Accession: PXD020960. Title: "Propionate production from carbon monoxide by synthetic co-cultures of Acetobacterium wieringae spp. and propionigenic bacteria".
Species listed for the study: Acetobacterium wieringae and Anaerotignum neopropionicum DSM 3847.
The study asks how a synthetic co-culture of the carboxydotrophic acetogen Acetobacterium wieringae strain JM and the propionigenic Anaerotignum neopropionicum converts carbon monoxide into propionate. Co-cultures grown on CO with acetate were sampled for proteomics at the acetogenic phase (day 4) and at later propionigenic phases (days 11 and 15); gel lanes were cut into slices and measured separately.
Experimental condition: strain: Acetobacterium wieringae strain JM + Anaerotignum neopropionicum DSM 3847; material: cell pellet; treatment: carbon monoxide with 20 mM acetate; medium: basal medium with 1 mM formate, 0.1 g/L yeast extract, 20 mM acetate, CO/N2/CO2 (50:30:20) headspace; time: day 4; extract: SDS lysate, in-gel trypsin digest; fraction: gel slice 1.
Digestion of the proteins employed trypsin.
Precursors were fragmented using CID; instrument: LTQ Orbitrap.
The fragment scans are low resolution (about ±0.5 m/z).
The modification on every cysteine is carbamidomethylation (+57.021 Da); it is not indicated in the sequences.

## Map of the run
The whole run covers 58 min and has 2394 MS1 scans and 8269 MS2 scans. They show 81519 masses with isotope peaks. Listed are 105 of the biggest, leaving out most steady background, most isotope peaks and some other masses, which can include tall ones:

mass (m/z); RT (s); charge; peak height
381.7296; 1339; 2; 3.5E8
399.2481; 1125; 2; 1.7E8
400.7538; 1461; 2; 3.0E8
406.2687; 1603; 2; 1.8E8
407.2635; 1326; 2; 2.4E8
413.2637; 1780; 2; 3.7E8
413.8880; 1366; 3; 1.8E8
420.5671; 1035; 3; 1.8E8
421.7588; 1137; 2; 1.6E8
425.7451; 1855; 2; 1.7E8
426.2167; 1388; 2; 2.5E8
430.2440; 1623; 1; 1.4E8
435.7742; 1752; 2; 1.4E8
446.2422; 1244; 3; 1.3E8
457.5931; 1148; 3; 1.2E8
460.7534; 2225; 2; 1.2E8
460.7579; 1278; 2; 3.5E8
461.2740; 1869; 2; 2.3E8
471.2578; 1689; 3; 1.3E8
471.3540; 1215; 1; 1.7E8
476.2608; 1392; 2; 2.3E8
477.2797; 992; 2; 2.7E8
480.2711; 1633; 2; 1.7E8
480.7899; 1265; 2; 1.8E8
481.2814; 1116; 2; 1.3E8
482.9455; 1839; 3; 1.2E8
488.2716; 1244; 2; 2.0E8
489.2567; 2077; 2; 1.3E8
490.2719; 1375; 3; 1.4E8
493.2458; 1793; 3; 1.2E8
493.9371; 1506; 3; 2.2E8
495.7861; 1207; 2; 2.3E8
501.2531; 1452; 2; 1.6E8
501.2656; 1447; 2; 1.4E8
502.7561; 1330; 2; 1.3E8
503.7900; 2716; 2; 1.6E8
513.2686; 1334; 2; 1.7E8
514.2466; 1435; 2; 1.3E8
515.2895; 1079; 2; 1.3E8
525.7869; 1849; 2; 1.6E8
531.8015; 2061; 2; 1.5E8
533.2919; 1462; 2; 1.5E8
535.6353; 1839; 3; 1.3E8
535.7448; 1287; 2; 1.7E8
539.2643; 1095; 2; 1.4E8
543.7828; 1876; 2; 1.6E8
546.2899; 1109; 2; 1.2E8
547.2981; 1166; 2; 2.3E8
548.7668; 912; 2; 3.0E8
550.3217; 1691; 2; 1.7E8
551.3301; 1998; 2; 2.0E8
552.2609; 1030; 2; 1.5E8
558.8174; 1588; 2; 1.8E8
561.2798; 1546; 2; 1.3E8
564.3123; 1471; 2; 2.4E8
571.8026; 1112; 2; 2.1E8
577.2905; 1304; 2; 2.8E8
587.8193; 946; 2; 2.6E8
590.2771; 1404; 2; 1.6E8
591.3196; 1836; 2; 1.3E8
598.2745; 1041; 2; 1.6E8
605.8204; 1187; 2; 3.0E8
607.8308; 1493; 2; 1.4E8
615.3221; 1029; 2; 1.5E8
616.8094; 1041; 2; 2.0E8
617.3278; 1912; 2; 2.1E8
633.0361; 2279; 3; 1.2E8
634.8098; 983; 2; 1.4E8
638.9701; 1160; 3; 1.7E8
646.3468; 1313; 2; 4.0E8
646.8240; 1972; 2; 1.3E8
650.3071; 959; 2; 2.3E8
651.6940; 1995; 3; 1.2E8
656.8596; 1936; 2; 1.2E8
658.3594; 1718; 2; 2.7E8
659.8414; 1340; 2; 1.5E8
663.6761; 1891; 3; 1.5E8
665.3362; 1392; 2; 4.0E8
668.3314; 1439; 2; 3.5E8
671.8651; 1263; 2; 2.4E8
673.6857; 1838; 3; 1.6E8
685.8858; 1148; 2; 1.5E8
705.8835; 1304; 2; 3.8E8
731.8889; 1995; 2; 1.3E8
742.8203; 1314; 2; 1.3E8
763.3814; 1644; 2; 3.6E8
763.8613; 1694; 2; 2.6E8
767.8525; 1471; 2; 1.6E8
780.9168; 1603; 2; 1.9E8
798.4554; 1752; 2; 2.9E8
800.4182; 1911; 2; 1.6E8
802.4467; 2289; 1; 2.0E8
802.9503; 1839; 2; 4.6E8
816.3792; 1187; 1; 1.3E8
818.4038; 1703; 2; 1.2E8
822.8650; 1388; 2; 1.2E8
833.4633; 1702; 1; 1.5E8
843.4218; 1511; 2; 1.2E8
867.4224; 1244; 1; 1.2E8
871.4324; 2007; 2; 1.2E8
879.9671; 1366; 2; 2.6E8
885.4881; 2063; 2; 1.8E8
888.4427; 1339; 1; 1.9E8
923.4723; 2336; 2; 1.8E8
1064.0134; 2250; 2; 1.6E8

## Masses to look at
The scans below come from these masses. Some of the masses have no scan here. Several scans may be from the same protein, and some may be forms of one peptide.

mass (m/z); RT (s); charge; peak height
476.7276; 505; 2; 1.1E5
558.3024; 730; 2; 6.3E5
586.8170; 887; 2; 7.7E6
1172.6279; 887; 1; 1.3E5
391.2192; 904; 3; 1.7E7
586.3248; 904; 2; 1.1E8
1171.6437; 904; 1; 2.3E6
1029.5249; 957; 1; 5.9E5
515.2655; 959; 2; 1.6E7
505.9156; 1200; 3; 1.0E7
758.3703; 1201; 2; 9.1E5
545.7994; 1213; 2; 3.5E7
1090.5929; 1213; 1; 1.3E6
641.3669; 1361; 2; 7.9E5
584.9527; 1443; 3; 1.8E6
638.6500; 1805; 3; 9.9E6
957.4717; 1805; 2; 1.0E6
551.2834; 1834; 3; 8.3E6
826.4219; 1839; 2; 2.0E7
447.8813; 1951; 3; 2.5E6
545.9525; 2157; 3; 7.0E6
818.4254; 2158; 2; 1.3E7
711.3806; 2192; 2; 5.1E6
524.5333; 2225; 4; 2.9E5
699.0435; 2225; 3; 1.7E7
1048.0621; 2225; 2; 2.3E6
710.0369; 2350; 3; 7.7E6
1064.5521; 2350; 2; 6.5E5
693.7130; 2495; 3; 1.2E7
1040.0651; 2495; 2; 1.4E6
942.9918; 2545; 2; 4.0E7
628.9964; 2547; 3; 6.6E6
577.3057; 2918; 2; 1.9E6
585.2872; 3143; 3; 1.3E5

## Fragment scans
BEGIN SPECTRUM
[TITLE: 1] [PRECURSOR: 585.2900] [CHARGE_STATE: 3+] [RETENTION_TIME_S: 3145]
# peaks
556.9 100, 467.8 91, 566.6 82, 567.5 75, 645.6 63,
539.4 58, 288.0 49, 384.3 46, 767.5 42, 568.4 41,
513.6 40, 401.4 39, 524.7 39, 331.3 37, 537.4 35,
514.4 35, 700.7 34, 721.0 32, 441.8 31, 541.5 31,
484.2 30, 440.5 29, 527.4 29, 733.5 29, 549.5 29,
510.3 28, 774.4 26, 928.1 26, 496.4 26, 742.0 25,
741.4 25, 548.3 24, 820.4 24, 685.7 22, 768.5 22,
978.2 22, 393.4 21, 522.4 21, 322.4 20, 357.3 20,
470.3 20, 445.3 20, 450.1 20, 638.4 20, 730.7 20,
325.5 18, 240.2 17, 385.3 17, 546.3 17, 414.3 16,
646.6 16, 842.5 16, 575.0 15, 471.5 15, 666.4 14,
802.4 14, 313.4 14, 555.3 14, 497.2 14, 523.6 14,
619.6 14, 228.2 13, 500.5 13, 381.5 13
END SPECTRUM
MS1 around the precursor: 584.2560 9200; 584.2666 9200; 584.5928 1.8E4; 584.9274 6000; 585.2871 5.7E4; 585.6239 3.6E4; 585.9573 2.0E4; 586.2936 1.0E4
Marked peaks:
* 645.6 = y5
* 467.8 = y8^2 +GTM
* 445.3 = b4
* 820.4 = b7 +YLV
* 555.3 = b10^2 +GTM
* 685.7 = b12^2 +ME
* 742.0 = b13^2 +I
* 496.4 = y4-18
* 646.6 = y5 iso1
Candidate sequences: {"SDIEYLVGTMMEIPR": 0.99}

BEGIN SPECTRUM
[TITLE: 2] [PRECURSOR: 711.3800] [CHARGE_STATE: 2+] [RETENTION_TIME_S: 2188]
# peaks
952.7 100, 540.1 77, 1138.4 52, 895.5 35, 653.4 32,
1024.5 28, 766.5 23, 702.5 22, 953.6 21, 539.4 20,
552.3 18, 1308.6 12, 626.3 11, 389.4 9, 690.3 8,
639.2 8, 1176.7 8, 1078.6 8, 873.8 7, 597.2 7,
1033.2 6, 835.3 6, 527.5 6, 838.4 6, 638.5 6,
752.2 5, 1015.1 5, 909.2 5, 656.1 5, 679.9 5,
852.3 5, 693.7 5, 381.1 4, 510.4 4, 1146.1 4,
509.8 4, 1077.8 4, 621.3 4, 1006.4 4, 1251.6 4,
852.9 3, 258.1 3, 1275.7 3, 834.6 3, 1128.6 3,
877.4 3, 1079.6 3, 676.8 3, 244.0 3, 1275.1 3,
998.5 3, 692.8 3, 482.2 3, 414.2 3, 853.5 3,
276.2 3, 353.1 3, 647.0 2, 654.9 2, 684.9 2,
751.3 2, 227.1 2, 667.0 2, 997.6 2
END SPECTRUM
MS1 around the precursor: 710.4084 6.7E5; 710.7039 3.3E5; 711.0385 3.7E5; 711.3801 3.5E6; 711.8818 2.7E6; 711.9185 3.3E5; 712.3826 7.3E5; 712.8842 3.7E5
Marked peaks:
* 276.2 = y2 +EK
* 389.4 = y3 +L
* 552.3 = y4 +Y
* 653.4 = y5 +T
* 766.5 = y6 +L
* 895.5 = y7 +E
* 1024.5 = y8 +E
* 1138.4 = y9 +N
* 1251.6 = y10 +I
* 626.3 = y10^2
* 1308.6 = y11 +G
* 654.9 = y11^2
* 527.5 = b5
* 1275.7 = b11
* 258.1 = y2-18
* 877.4 = y7-18
* 1006.4 = y8-18
* 510.4 = b5-17
* 639.2 = b6-17
* 751.3 = b7-18
* 1128.6 = b10-18
* 702.5 = parent-18^2
Candidate sequences: {"IGINEELTYLEK": 0.99}

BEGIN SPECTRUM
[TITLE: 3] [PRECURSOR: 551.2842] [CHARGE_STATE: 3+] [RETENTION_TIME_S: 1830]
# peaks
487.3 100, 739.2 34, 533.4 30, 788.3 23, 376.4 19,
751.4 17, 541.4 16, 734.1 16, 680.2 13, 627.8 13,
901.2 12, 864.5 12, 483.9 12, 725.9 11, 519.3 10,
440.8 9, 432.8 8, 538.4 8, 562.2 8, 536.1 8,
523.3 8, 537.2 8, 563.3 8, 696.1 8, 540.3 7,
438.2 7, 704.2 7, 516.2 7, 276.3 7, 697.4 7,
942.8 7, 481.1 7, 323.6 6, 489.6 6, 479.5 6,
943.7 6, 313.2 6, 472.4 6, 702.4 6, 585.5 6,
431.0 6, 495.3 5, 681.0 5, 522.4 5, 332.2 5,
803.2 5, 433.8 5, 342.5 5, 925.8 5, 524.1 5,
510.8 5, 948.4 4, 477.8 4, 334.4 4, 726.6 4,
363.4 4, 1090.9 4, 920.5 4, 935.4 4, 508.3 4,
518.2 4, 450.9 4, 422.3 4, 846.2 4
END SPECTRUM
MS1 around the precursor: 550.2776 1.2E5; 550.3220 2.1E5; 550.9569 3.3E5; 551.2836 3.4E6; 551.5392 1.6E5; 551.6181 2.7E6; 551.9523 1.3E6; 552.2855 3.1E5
Marked peaks:
* 680.2 = y5
* 751.4 = y6 +A
* 376.4 = y6^2
* 864.5 = y7 +I
* 432.8 = y7^2
* 562.2 = b5
* 788.3 = b7 +PE
* 901.2 = b8 +I
* 739.2 = b13^2
* 734.1 = y12^2 or y6-17
* 681.0 = y5 iso1
Candidate sequences: {"LAITYPEIAEM(ox)QTR": 0.90}

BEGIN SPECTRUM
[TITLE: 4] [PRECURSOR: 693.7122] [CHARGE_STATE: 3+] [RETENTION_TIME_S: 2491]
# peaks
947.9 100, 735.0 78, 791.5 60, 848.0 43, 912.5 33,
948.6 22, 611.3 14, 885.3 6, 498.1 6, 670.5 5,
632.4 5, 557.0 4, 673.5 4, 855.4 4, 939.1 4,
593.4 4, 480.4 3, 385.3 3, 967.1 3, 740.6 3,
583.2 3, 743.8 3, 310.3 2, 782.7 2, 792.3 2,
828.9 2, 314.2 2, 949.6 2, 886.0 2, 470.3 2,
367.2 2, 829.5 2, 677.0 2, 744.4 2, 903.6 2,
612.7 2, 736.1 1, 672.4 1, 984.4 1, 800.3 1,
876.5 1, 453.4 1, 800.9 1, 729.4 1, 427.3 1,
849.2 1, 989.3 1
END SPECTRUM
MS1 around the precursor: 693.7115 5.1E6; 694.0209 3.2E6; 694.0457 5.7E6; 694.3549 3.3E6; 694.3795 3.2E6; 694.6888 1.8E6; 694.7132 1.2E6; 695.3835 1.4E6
Marked peaks:
* 310.3 = y2 +YK
* 740.6 = y6
* 855.4 = y7 +D
* 557.0 = y9^2 +KE
* 735.0 = y12^2 +PMQ
* 791.5 = y13^2 +L
* 848.0 = y14^2 +I
* 912.5 = y15^2 +E
* 947.9 = y16^2 +A
* 385.3 = b4
* 498.1 = b5 +I
* 611.3 = b6 +L
* 967.1 = b17^2
* 939.1 = y16-18^2
Candidate sequences: {"ALAEILPMQKEDFIGIYK": 0.99}

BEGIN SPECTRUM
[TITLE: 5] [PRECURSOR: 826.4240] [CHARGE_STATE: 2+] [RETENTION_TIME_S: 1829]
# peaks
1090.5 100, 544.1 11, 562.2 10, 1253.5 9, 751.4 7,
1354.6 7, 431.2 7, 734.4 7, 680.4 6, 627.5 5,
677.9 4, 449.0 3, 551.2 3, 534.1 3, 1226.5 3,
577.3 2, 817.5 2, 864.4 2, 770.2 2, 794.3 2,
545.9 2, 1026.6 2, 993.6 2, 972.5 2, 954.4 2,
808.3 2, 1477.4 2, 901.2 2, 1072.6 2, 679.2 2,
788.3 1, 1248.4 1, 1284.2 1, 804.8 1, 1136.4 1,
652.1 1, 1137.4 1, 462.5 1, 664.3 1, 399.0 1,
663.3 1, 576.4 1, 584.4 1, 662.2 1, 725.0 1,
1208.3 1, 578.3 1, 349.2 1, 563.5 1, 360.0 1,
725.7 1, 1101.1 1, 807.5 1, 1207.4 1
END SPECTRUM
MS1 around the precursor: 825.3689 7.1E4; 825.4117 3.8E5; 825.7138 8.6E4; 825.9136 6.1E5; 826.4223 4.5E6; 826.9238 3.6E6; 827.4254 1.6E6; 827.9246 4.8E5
The same neutral mass as scan 3, at another charge and at about the same time. Shared peaks include scan 3's b5, y5, y6 and y7.
Marked peaks:
* 551.2 = y4
* 680.4 = y5 +E
* 751.4 = y6 +A
* 864.4 = y7 +I
* 993.6 = y8 +E
* 1090.5 = y9 +P
* 545.9 = y9^2
* 1253.5 = y10 +Y
* 627.5 = y10^2
* 1354.6 = y11 +T
* 677.9 = y11^2
* 562.2 = b5
* 544.1 = b5-18
* 817.5 = parent-18^2
Candidate sequences: {"LAITYPEIAEM(ox)QTR": 0.99}

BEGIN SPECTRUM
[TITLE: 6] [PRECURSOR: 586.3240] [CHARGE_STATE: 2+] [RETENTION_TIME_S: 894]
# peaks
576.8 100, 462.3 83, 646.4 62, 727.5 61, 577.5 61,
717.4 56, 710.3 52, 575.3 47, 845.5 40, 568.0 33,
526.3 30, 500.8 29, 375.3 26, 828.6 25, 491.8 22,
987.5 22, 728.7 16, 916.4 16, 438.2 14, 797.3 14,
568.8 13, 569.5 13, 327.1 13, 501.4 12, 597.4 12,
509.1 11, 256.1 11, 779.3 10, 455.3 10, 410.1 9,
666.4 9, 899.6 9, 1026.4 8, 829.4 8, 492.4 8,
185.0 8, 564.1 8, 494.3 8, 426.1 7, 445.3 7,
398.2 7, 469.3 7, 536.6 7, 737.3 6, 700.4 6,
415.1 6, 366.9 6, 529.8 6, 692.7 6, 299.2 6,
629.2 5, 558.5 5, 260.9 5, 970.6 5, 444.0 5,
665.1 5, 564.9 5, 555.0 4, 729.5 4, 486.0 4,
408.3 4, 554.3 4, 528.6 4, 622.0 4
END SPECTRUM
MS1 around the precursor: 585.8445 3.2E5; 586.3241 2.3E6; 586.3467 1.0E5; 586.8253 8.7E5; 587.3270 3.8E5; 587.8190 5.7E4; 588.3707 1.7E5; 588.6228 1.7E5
Marked peaks:
* 375.3 = y3 +NNK
* 462.3 = y4 +S
* 575.3 = y5 +L
* 646.4 = y6 +A
* 717.4 = y7 +A
* 845.5 = y8 +Q
* 916.4 = y9 +A
* 987.5 = y10 +A
* 494.3 = y10^2
* 529.8 = y11^2 +A
* 185.0 = b2 +LA
* 256.1 = b3 +A
* 327.1 = b4 +A
* 455.3 = b5 +Q
* 526.3 = b6 +A
* 597.4 = b7 +A
* 710.3 = b8 +L
* 797.3 = b9 +S
* 445.3 = y4-17
* 700.4 = y7-17
* 970.6 = y10-17
* 438.2 = b5-17
* 779.3 = b9-18
* 299.2 = a4
* 576.8 = parent-18^2
Candidate sequences: {"LAAAQAALSNNK": 0.99}

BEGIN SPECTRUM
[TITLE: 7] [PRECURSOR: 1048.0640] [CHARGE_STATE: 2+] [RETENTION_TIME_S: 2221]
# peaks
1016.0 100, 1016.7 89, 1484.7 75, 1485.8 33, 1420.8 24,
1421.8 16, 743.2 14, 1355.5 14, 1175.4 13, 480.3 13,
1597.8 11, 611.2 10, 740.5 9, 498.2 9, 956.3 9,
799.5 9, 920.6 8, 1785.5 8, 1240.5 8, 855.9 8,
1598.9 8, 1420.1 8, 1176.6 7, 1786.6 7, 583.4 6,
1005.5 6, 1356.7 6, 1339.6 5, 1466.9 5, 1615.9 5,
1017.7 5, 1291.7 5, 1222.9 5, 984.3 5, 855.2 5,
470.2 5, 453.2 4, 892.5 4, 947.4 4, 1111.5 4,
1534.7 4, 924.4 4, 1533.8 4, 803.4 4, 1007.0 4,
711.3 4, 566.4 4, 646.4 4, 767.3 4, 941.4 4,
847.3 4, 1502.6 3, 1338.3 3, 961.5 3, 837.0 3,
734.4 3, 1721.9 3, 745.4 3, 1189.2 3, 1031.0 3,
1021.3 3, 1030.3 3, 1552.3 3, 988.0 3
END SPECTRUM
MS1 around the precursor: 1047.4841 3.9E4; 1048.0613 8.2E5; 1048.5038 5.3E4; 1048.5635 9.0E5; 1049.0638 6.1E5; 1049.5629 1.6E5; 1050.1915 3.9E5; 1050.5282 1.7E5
Relative to scan 4, this peptide measures about 16.00 Da heavier. Recurring here: scan 4's b5, b6 and y6. Moved by the same mass, divided by the ion's charge: that scan's y13^2 to 799.5, y14^2 to 855.9, y15^2 to 920.6, y16^2 to 956.3.
Marked peaks:
* 740.5 = y6
* 984.3 = y8 +ED
* 1484.7 = y12
* 1597.8 = y13 +L
* 799.5 = y13^2
* 855.9 = y14^2 +I
* 920.6 = y15^2 +E
* 956.3 = y16^2 +A
* 498.2 = b5
* 611.2 = b6 +L
* 1111.5 = b10
* 1355.5 = b12 +ED
* 1502.6 = b13 +F
* 1615.9 = b14 +I
* 1785.5 = b16 +GI
* 470.2 = a5
* 583.4 = a6
* 480.3 = y4 or b5-18
* 1240.5 = y10 or b11
* 1356.7 = b12 iso1
* 1485.8 = y12 iso1
* 1598.9 = y13 iso1
* 1786.6 = b16 iso1
Candidate sequences: {"ALAEILPM(ox)QKEDFIGIYK": 0.99}

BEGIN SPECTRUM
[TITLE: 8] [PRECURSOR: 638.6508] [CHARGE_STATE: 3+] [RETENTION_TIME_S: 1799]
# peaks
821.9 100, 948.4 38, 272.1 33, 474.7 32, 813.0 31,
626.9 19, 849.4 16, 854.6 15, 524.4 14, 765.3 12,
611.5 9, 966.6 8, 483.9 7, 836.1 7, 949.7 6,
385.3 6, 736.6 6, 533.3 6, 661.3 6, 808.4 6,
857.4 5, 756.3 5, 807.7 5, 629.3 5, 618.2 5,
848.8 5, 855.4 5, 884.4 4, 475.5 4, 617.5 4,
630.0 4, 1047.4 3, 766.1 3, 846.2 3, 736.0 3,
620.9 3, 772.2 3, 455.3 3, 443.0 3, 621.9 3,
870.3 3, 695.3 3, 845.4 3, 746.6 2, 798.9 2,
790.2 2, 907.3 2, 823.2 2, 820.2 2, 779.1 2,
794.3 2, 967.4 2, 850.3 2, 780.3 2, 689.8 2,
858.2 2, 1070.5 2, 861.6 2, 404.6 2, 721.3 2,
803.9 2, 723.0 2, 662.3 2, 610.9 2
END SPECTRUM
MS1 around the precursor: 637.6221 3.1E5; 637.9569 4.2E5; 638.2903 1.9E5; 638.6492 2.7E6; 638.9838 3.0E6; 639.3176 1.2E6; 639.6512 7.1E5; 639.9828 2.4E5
Marked peaks:
* 272.1 = y2 +PR
* 385.3 = y3 +I
* 661.3 = y5 +M(ox)E
* 808.4 = y6 +M(ox)
* 966.6 = y8 +GT
* 483.9 = y8^2
* 533.3 = y9^2 +V
* 736.0 = y12^2 +EYL
* 849.4 = b7
* 948.4 = b8 +V
* 474.7 = b8^2
* 765.3 = b13^2
* 821.9 = b14^2 +I
* 524.4 = y9-18^2
* 813.0 = b14-18^2
* 662.3 = y5 iso1
* 850.3 = b7 iso1
* 967.4 = y8 iso1
Candidate sequences: {"KSDIEYLVGTM(ox)M(ox)EIPR": 0.99}

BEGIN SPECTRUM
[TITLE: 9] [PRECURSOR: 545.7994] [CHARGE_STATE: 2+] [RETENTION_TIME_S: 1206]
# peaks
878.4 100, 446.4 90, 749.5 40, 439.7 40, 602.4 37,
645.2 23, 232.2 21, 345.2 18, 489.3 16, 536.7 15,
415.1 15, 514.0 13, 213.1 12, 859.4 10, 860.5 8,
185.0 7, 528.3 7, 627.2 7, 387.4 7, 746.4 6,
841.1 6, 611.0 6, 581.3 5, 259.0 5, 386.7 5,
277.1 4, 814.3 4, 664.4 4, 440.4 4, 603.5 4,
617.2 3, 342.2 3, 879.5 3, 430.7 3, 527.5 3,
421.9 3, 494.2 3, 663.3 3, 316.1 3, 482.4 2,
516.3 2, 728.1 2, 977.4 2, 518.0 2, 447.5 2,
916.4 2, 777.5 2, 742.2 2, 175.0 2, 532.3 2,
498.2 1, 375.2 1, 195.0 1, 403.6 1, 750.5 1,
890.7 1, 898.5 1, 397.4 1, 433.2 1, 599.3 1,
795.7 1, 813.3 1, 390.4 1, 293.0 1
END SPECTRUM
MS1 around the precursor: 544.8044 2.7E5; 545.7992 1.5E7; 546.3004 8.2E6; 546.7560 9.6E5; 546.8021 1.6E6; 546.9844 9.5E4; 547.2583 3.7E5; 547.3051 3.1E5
Marked peaks:
* 232.2 = y2 +GR
* 345.2 = y3 +L
* 446.4 = y4 +T
* 602.4 = y6 +GV
* 749.5 = y7 +M(ox)
* 878.4 = y8 +E
* 439.7 = y8^2
* 977.4 = y9 +V
* 213.1 = b2 +LV
* 342.2 = b3 +E
* 489.3 = b4 +M(ox)
* 645.2 = b6 +GV
* 746.4 = b7 +T
* 859.4 = b8 +L
* 527.5 = y5-18
* 627.2 = b6-18
* 536.7 = parent-18^2
* 447.5 = y4 iso1
* 603.5 = y6 iso1
* 750.5 = y7 iso1
* 879.5 = y8 iso1
Candidate sequences: {"LVEM(ox)GVTLGR": 0.99}

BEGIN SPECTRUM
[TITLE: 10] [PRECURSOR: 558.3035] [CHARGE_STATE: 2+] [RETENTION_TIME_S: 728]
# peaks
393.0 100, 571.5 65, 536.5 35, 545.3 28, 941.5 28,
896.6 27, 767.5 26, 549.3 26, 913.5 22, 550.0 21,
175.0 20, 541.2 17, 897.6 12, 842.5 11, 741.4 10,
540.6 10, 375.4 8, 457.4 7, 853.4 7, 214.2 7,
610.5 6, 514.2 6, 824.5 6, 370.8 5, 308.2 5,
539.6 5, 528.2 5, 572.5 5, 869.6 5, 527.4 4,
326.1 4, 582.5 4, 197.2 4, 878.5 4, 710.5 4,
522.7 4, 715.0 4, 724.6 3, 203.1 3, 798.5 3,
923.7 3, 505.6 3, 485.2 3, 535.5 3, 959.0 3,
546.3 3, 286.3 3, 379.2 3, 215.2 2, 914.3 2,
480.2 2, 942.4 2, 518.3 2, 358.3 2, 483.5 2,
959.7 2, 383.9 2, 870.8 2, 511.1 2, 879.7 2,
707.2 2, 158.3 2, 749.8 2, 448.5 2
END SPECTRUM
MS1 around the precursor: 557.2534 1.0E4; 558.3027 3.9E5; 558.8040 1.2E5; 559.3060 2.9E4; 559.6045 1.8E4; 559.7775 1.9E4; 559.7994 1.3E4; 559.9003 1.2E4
Marked peaks:
* 375.4 = y3 +TVR
* 571.5 = y5 +PV
* 393.0 = y7^2 +GR
* 913.5 = y8 +E
* 203.1 = b2 +AM
* 545.3 = b5 +EGR
* 741.4 = b7 +PV
* 842.5 = b8 +T
* 941.5 = b9 +V
* 358.3 = y3-17
* 710.5 = y6-17
* 767.5 = y7-17
* 896.6 = y8-17
* 527.4 = b5-18
* 528.2 = b5-17
* 824.5 = b8-18
* 923.7 = b9-18
* 175.0 = y1 or a2
* 549.3 = parent-18^2
* 546.3 = b5 iso1
* 572.5 = y5 iso1
* 897.6 = y8-17 iso1
* 914.3 = y8 iso1
* 942.4 = b9 iso1
Candidate sequences: {"AMEGRPVTVR": 0.99}

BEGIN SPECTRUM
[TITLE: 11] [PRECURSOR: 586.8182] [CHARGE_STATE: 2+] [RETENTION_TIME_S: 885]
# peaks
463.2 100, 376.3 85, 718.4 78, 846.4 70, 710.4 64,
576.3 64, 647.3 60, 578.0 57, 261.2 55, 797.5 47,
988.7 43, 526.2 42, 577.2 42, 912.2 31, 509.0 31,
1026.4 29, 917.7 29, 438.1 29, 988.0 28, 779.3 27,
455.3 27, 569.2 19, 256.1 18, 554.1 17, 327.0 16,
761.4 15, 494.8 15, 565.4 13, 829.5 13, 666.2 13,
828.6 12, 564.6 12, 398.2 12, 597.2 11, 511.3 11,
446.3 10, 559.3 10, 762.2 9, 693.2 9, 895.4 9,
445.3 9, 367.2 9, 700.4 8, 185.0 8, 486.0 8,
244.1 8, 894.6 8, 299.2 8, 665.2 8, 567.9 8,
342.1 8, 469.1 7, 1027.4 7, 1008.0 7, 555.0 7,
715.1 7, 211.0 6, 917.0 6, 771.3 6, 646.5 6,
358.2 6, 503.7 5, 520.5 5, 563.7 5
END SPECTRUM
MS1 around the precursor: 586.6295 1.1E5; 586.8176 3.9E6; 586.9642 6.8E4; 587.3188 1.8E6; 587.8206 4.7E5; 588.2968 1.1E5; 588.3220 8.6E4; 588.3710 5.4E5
Against scan 6, this peptide measures about 0.99 Da heavier. The peaks in common include scan 6's b2, b3, b4, b5, b6, b7, b8 and b9.
Marked peaks:
* 261.2 = y2 +NK
* 376.3 = y3 +N(deam)
* 463.2 = y4 +S
* 576.3 = y5 +L
* 647.3 = y6 +A
* 718.4 = y7 +A
* 846.4 = y8 +Q
* 917.7 = y9 +A
* 988.7 = y10 +A
* 494.8 = y10^2
* 185.0 = b2 +LA
* 256.1 = b3 +A
* 327.0 = b4 +A
* 455.3 = b5 +Q
* 526.2 = b6 +A
* 597.2 = b7 +A
* 710.4 = b8 +L
* 797.5 = b9 +S
* 1026.4 = b11 +N(deam)N
* 244.1 = y2-17
* 358.2 = y3-18
* 446.3 = y4-17
* 559.3 = y5-17
* 700.4 = y7-18
* 438.1 = b5-17
* 779.3 = b9-18
* 894.6 = b10-18
* 895.4 = b10-17
* 299.2 = a4
* 578.0 = parent-18^2
* 1027.4 = b11 iso1
Candidate sequences: {"LAAAQAALSN(deam)NK": 0.95}

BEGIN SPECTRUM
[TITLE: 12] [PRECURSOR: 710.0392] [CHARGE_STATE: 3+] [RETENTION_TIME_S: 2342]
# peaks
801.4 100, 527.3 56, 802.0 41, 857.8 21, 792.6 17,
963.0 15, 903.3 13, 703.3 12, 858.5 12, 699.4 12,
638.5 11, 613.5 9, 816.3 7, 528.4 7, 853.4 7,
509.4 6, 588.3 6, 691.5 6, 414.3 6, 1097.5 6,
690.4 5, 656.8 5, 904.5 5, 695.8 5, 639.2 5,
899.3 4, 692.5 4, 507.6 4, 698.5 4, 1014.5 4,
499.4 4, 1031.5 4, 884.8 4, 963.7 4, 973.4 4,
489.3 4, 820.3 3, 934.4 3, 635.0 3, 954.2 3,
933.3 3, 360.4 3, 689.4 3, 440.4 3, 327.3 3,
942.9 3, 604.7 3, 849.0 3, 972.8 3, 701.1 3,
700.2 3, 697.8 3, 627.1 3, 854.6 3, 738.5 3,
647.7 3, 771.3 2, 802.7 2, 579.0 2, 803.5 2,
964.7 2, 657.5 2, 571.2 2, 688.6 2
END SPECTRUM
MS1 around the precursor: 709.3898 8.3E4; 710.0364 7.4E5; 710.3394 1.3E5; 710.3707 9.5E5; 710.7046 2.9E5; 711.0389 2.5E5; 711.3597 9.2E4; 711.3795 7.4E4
Marked peaks:
* 489.3 = y5
* 588.3 = y6 +V
* 703.3 = y7 +D
* 816.3 = y8 +I
* 903.3 = y9 +S
* 1031.5 = y10 +Q
* 638.5 = y12^2 +PF
* 695.8 = y13^2 +D
* 801.4 = y15^2 +PN
* 857.8 = y16^2 +L
* 942.9 = y18^2 +GI
* 414.3 = b4
* 527.3 = b5 +L
* 738.5 = b7 +PN
* 853.4 = b8 +D
* 1097.5 = b10 +PF
* 613.5 = b11^2 +Q
* 656.8 = b12^2 +S
* 963.0 = b18^2
* 792.6 = y15-18^2
* 528.4 = b5 iso1
* 854.6 = b8 iso1
* 904.5 = y9 iso1
Candidate sequences: {"DKGILPNDPFQSIDVEGVGK": 0.99}

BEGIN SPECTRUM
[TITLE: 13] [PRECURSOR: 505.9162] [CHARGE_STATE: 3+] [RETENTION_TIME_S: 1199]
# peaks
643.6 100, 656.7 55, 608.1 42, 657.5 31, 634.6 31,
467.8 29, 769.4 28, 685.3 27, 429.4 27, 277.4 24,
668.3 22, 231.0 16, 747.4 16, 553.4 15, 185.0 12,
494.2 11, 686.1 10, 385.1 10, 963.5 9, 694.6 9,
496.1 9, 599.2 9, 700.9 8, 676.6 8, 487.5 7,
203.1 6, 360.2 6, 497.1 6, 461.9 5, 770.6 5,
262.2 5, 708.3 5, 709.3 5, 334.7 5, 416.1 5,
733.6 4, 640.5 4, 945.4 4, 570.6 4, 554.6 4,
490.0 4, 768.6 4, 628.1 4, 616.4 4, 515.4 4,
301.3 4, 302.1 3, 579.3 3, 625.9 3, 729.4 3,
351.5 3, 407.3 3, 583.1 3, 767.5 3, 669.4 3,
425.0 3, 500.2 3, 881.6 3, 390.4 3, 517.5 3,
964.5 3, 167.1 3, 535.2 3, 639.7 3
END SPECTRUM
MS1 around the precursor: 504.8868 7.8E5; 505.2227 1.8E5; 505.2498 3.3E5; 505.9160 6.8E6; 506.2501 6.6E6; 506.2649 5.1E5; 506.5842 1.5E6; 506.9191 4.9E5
Marked peaks:
* 262.2 = y2 +DK
* 390.4 = y3 +K
* 553.4 = y4 +Y
* 277.4 = y4^2
* 668.3 = y5 +D
* 769.4 = y6 +T
* 385.1 = y6^2
* 515.4 = y8^2 +FI
* 608.1 = y10^2 +GK
* 643.6 = y11^2 +A
* 429.4 = y11^3
* 700.9 = y12^2 +D
* 467.8 = y12^3
* 231.0 = b2 +DD
* 747.4 = b7
* 963.5 = b9 +TD
* 685.3 = b12^2 +YKD
* 634.6 = y11-18^2
* 729.4 = b7-18
* 203.1 = a2
* 669.4 = y5 iso1
* 770.6 = y6 iso1
* 964.5 = b9 iso1
Candidate sequences: {"DDAGKFITDYKDK": 0.99}

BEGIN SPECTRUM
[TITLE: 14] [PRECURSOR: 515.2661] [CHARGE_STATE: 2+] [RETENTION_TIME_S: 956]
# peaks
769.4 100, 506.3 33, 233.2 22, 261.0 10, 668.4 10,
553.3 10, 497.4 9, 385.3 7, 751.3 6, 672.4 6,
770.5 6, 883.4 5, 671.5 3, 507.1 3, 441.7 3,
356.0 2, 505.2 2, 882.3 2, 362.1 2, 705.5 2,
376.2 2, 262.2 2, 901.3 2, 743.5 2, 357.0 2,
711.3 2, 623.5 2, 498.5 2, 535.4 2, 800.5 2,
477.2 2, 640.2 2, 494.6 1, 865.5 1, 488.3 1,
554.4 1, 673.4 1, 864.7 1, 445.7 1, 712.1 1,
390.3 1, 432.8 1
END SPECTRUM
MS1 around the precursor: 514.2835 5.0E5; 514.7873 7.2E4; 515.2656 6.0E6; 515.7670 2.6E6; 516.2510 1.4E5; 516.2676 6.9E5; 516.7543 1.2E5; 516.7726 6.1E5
Relative to scan 13, the neutral mass is about 486.21 Da lighter. The peaks in common include scan 13's y4, y5, y6 and y6^2. Shifted by that mass: scan 13's b7 to 261.0 (b2 here).
Marked peaks:
* 553.3 = y4
* 668.4 = y5 +D
* 769.4 = y6 +T
* 385.3 = y6^2
* 441.7 = y7^2 +I
* 261.0 = b2 +FI
* 362.1 = b3 +T
* 883.4 = b7
* 233.2 = a2
* 506.3 = parent-18^2
* 554.4 = y4 iso1
* 770.5 = y6 iso1
Candidate sequences: {"FITDYKDK": 0.99}

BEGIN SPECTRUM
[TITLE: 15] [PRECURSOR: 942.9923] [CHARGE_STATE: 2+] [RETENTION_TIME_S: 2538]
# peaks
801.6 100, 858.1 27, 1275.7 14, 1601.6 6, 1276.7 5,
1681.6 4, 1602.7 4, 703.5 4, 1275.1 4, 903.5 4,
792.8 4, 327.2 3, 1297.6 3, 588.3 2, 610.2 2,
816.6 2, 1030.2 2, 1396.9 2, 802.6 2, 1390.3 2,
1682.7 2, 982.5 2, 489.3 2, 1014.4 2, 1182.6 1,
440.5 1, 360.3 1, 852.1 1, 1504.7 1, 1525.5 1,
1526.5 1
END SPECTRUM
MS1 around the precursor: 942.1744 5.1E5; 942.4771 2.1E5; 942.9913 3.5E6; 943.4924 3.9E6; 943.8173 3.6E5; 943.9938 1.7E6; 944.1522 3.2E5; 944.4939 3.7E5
Relative to scan 12, the neutral mass is about 243.13 Da lighter. The peaks in common include that scan's y5, y6, y7, y9, y15^2 and y16^2. Shifted by that mass: that scan's b8 to 610.2 (b6 here).
Marked peaks:
* 360.3 = y4
* 489.3 = y5 +E
* 588.3 = y6 +V
* 703.5 = y7 +D
* 903.5 = y9 +SI
* 1275.7 = y12 +PFQ
* 1601.6 = y15 +PND
* 801.6 = y15^2
* 858.1 = y16^2 +L
* 610.2 = b6
* 982.5 = b9 +PFQ
* 1182.6 = b11 +SI
* 1297.6 = b12 +D
* 1681.6 = b16
* 1276.7 = y12 iso1
* 1602.7 = y15 iso1
* 1682.7 = b16 iso1
Candidate sequences: {"GILPNDPFQSIDVEGVGK": 0.99}

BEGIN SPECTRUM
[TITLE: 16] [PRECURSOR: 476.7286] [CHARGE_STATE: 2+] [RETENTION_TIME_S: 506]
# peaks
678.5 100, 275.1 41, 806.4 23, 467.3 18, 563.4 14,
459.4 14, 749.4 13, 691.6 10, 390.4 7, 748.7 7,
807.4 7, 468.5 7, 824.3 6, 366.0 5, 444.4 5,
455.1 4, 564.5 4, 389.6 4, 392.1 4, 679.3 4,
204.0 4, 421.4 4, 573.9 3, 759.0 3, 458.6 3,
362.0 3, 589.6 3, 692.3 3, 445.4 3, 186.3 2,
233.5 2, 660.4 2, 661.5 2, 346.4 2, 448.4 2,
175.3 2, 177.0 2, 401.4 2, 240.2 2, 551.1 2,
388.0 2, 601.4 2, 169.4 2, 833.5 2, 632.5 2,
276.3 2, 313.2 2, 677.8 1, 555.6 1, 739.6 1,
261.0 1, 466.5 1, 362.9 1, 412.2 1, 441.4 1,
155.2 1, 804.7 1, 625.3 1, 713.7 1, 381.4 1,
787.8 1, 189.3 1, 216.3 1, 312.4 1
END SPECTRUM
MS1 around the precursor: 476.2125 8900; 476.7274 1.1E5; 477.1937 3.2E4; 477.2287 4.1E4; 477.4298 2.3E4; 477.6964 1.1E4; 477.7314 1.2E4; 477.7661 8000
Marked peaks:
* 275.1 = y3 +AGK
* 390.4 = y4 +D
* 448.4 = b4
* 563.4 = b5 +D
* 678.5 = b6 +D
* 749.4 = b7 +A
* 806.4 = b8 +G
* 660.4 = b6-18
* 564.5 = b5 iso1
* 807.4 = b8 iso1
Candidate sequences: {"GFSRDDAGK": 0.99}

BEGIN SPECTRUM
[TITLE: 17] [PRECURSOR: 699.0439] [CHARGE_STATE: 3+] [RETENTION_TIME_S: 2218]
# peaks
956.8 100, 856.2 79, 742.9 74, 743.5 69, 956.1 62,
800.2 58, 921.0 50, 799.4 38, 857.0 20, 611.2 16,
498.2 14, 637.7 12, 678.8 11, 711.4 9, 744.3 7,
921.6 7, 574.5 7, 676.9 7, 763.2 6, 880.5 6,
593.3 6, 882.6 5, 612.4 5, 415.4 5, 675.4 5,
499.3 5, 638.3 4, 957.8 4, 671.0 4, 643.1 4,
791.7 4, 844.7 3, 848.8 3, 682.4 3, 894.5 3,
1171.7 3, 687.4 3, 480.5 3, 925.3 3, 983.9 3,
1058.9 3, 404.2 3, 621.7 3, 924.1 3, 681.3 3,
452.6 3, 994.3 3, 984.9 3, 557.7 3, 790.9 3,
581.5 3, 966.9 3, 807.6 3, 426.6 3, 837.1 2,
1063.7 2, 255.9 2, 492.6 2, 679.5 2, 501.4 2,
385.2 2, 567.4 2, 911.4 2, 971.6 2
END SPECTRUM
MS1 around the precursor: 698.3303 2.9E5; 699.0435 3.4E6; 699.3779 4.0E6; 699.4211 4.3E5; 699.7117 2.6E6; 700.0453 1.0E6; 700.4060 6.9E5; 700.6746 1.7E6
Same neutral mass as scan 7, in a different charge state and at about the same time. Recurring here: that scan's b5, b6, y13^2, y14^2 and y16^2.
Marked peaks:
* 742.9 = y12^2
* 799.4 = y13^2 +L
* 856.2 = y14^2 +I
* 956.1 = y16^2 +AE
* 637.7 = y16^3
* 385.2 = b4
* 498.2 = b5 +I
* 611.2 = b6 +L
* 678.8 = b12^2
* 499.3 = b5 iso1
* 612.4 = b6 iso1
Candidate sequences: {"ALAEILPM(ox)QKEDFIGIYK": 0.99}

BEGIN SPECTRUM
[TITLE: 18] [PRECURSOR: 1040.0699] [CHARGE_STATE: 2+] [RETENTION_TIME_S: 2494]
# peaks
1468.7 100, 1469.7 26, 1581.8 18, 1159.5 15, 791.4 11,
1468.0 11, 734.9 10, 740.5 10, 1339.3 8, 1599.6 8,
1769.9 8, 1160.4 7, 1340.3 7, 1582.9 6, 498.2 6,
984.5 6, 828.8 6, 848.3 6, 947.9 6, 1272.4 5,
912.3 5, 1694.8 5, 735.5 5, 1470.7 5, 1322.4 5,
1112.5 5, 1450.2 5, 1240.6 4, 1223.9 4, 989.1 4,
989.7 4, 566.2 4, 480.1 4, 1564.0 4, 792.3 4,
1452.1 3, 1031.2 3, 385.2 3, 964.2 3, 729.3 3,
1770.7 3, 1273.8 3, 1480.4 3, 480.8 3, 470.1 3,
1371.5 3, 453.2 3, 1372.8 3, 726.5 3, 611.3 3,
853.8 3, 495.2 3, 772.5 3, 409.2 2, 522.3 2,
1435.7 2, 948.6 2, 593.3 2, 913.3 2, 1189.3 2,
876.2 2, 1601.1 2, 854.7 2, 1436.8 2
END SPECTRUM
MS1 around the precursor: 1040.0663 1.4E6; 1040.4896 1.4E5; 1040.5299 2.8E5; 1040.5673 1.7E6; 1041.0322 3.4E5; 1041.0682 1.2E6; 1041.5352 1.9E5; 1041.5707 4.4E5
Same neutral mass as scan 4, at another charge and at about the same time. The peaks in common include that scan's b4, b5, b6, y6, y12^2, y13^2 and y16^2.
Marked peaks:
* 740.5 = y6
* 984.5 = y8 +ED
* 1112.5 = y9 +K
* 1240.6 = y10 +Q
* 1468.7 = y12 +PM
* 734.9 = y12^2
* 1581.8 = y13 +L
* 791.4 = y13^2
* 1694.8 = y14 +I
* 947.9 = y16^2 +AE
* 385.2 = b4
* 498.2 = b5 +I
* 611.3 = b6 +L
* 1599.6 = b14
* 1769.9 = b16 +GI
* 470.1 = a5
Candidate sequences: {"ALAEILPMQKEDFIGIYK": 0.99}

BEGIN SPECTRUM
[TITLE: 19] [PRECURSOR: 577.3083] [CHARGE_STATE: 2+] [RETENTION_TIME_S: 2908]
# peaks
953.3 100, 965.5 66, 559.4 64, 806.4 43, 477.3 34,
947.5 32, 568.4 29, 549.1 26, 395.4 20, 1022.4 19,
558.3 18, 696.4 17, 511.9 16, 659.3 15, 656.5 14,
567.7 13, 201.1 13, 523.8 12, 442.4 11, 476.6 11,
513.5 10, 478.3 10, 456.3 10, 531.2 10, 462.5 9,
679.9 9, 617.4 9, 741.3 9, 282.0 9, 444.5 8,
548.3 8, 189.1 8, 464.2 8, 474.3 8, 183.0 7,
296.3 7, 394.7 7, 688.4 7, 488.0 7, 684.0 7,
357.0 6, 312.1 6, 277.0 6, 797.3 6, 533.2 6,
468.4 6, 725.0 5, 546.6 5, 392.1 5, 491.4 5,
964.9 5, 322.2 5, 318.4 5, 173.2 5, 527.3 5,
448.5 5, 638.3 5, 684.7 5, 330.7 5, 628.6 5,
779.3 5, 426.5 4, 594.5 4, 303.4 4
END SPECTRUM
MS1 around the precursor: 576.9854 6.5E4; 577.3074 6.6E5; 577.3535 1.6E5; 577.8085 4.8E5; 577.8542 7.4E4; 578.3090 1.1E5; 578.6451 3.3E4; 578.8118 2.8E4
Marked peaks:
* 189.1 = y2 +GL
* 659.3 = y6
* 806.4 = y7 +F
* 953.3 = y8 +F
* 201.1 = b2 +SI
* 779.3 = b6
* 965.5 = b8 +SV
* 1022.4 = b9 +G
* 183.0 = b2-18
* 947.5 = b8-18
* 173.2 = a2
* 477.3 = y8^2 or b4-18
* 511.9 = b9^2 or y5
* 568.4 = parent-18^2
Candidate sequences: {"SIFFFHSVGL": 0.99}

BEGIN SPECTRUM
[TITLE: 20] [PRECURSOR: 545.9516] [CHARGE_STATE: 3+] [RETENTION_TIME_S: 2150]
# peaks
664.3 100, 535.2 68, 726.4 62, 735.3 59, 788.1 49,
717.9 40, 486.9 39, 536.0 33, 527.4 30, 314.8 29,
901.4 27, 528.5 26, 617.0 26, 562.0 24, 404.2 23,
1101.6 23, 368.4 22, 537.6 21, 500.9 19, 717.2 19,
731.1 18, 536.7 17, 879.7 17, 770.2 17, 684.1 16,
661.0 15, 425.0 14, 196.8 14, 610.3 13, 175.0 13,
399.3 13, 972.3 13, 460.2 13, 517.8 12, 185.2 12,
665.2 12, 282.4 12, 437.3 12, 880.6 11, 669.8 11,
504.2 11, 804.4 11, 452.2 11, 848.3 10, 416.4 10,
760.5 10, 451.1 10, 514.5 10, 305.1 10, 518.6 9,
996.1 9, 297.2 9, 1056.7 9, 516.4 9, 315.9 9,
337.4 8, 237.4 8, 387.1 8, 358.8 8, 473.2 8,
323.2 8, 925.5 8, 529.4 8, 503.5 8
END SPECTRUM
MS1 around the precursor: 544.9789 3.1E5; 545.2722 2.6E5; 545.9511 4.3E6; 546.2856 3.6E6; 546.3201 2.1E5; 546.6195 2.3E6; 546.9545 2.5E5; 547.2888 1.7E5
Compared with scan 3, the neutral mass is about 16.00 Da lighter. The peaks in common include scan 3's b8. Shifted by that mass, divided by the ion's charge: that scan's y5 to 664.3, y6 to 735.3, y7 to 848.3, y7^2 to 425.0.
Marked peaks:
* 175.0 = y1 +R
* 404.2 = y3 +QT
* 535.2 = y4 +M
* 664.3 = y5 +E
* 735.3 = y6 +A
* 848.3 = y7 +I
* 425.0 = y7^2
* 537.6 = y9^2 +PE
* 669.8 = y11^2 +TY
* 726.4 = y12^2 +I
* 185.2 = b2 +LA
* 399.3 = b4 +IT
* 901.4 = b8
* 451.1 = b8^2
* 972.3 = b9 +A
* 486.9 = b9^2
* 1101.6 = b10 +E
* 617.0 = b11^2 +M
* 387.1 = y3-17
* 717.2 = y6-18 or y12-18^2
* 665.2 = y5 iso1
Candidate sequences: {"LAITYPEIAEMQTR": 0.99}

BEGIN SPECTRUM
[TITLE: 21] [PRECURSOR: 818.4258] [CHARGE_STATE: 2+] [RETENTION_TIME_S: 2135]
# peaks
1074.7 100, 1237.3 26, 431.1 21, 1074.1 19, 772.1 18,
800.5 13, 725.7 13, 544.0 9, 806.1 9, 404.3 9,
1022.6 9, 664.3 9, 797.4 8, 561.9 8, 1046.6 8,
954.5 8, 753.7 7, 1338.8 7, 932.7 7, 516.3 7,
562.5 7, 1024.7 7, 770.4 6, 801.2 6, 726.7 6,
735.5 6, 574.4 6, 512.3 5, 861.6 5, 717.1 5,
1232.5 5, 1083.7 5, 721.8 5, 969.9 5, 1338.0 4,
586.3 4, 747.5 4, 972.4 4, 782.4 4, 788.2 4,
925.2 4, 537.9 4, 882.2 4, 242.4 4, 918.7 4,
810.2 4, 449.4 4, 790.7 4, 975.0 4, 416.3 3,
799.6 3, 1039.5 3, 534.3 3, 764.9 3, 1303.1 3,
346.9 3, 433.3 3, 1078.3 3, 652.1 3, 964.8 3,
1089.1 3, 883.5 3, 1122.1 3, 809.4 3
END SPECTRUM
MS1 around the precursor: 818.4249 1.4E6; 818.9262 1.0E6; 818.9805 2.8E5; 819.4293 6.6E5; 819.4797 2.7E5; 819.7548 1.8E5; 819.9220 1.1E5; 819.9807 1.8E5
The same neutral mass as scan 20, at another charge and at about the same time. The peaks in common include scan 20's y3, y5, y6 and y9^2.
Marked peaks:
* 404.3 = y3 +QTR
* 664.3 = y5 +EM
* 735.5 = y6 +A
* 1074.7 = y9 +PEI
* 537.9 = y9^2
* 1237.3 = y10 +Y
* 1338.8 = y11 +T
* 562.5 = b5
* 770.4 = b7-18
* 954.5 = b9-18
* 1083.7 = b10-18
* 534.3 = a5
Candidate sequences: {"LAITYPEIAEMQTR": 0.99}

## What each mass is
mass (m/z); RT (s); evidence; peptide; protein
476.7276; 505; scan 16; GFSRDDAGK; Pyruvate, phosphate dikinase (A0A1F2PIZ1)
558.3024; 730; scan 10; AMEGRPVTVR; Pyruvate, phosphate dikinase (A0A1F2PIZ1)
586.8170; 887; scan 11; LAAAQAALSN(deam)NK; Pyruvate, phosphate dikinase (A0A1F2PIZ1)
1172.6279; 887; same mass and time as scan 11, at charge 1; LAAAQAALSN(deam)NK; Pyruvate, phosphate dikinase (A0A1F2PIZ1)
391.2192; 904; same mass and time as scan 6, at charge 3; LAAAQAALSNNK; Pyruvate, phosphate dikinase (A0A1F2PIZ1)
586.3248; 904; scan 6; LAAAQAALSNNK; Pyruvate, phosphate dikinase (A0A1F2PIZ1)
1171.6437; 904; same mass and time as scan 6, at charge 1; LAAAQAALSNNK; Pyruvate, phosphate dikinase (A0A1F2PIZ1)
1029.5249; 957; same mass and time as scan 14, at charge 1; FITDYKDK; Pyruvate, phosphate dikinase (A0A1F2PIZ1)
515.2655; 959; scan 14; FITDYKDK; Pyruvate, phosphate dikinase (A0A1F2PIZ1)
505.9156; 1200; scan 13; DDAGKFITDYKDK; Pyruvate, phosphate dikinase (A0A1F2PIZ1)
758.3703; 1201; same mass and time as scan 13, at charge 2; DDAGKFITDYKDK; Pyruvate, phosphate dikinase (A0A1F2PIZ1)
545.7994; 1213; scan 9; LVEM(ox)GVTLGR; Pyruvate, phosphate dikinase (A0A1F2PIZ1)
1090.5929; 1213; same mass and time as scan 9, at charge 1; LVEM(ox)GVTLGR; Pyruvate, phosphate dikinase (A0A1F2PIZ1)
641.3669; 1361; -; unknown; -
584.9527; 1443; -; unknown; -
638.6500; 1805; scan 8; KSDIEYLVGTM(ox)M(ox)EIPR; Pyruvate, phosphate dikinase (A0A1F2PIZ1)
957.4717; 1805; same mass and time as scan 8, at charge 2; KSDIEYLVGTM(ox)M(ox)EIPR; Pyruvate, phosphate dikinase (A0A1F2PIZ1)
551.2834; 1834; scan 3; LAITYPEIAEM(ox)QTR; Pyruvate, phosphate dikinase (A0A1F2PIZ1)
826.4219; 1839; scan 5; LAITYPEIAEM(ox)QTR; Pyruvate, phosphate dikinase (A0A1F2PIZ1)
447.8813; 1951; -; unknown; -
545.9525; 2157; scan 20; LAITYPEIAEMQTR; Pyruvate, phosphate dikinase (A0A1F2PIZ1)
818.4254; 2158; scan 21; LAITYPEIAEMQTR; Pyruvate, phosphate dikinase (A0A1F2PIZ1)
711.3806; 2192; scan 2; IGINEELTYLEK; Pyruvate, phosphate dikinase (A0A1F2PIZ1)
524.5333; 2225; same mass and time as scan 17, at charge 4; ALAEILPM(ox)QKEDFIGIYK; Pyruvate, phosphate dikinase (A0A1F2PIZ1)
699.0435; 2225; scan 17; ALAEILPM(ox)QKEDFIGIYK; Pyruvate, phosphate dikinase (A0A1F2PIZ1)
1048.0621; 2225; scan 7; ALAEILPM(ox)QKEDFIGIYK; Pyruvate, phosphate dikinase (A0A1F2PIZ1)
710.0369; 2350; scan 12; DKGILPNDPFQSIDVEGVGK; Pyruvate, phosphate dikinase (A0A1F2PIZ1)
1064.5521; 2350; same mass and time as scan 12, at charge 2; DKGILPNDPFQSIDVEGVGK; Pyruvate, phosphate dikinase (A0A1F2PIZ1)
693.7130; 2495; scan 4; ALAEILPMQKEDFIGIYK; Pyruvate, phosphate dikinase (A0A1F2PIZ1)
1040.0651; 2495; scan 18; ALAEILPMQKEDFIGIYK; Pyruvate, phosphate dikinase (A0A1F2PIZ1)
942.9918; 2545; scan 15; GILPNDPFQSIDVEGVGK; Pyruvate, phosphate dikinase (A0A1F2PIZ1)
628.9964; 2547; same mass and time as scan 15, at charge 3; GILPNDPFQSIDVEGVGK; Pyruvate, phosphate dikinase (A0A1F2PIZ1)
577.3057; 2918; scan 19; SIFFFHSVGL; Pyruvate, phosphate dikinase (A0A1F2PIZ1)
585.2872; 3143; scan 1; SDIEYLVGTMMEIPR; Pyruvate, phosphate dikinase (A0A1F2PIZ1)

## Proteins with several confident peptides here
- Scans 1, 2, 3, 4, 5, 6, 7, 8, 9, 10, 11, 12, 13, 14, 15, 16, 17, 18, 19, 20 and 21: 14 peptides of Pyruvate, phosphate dikinase (ppdK_1, A0A1F2PIZ1). These scans cover residues 590-617, 669-682, 708-719, 733-748, 776-820, 840-849 and 864-875 of its 881 residues.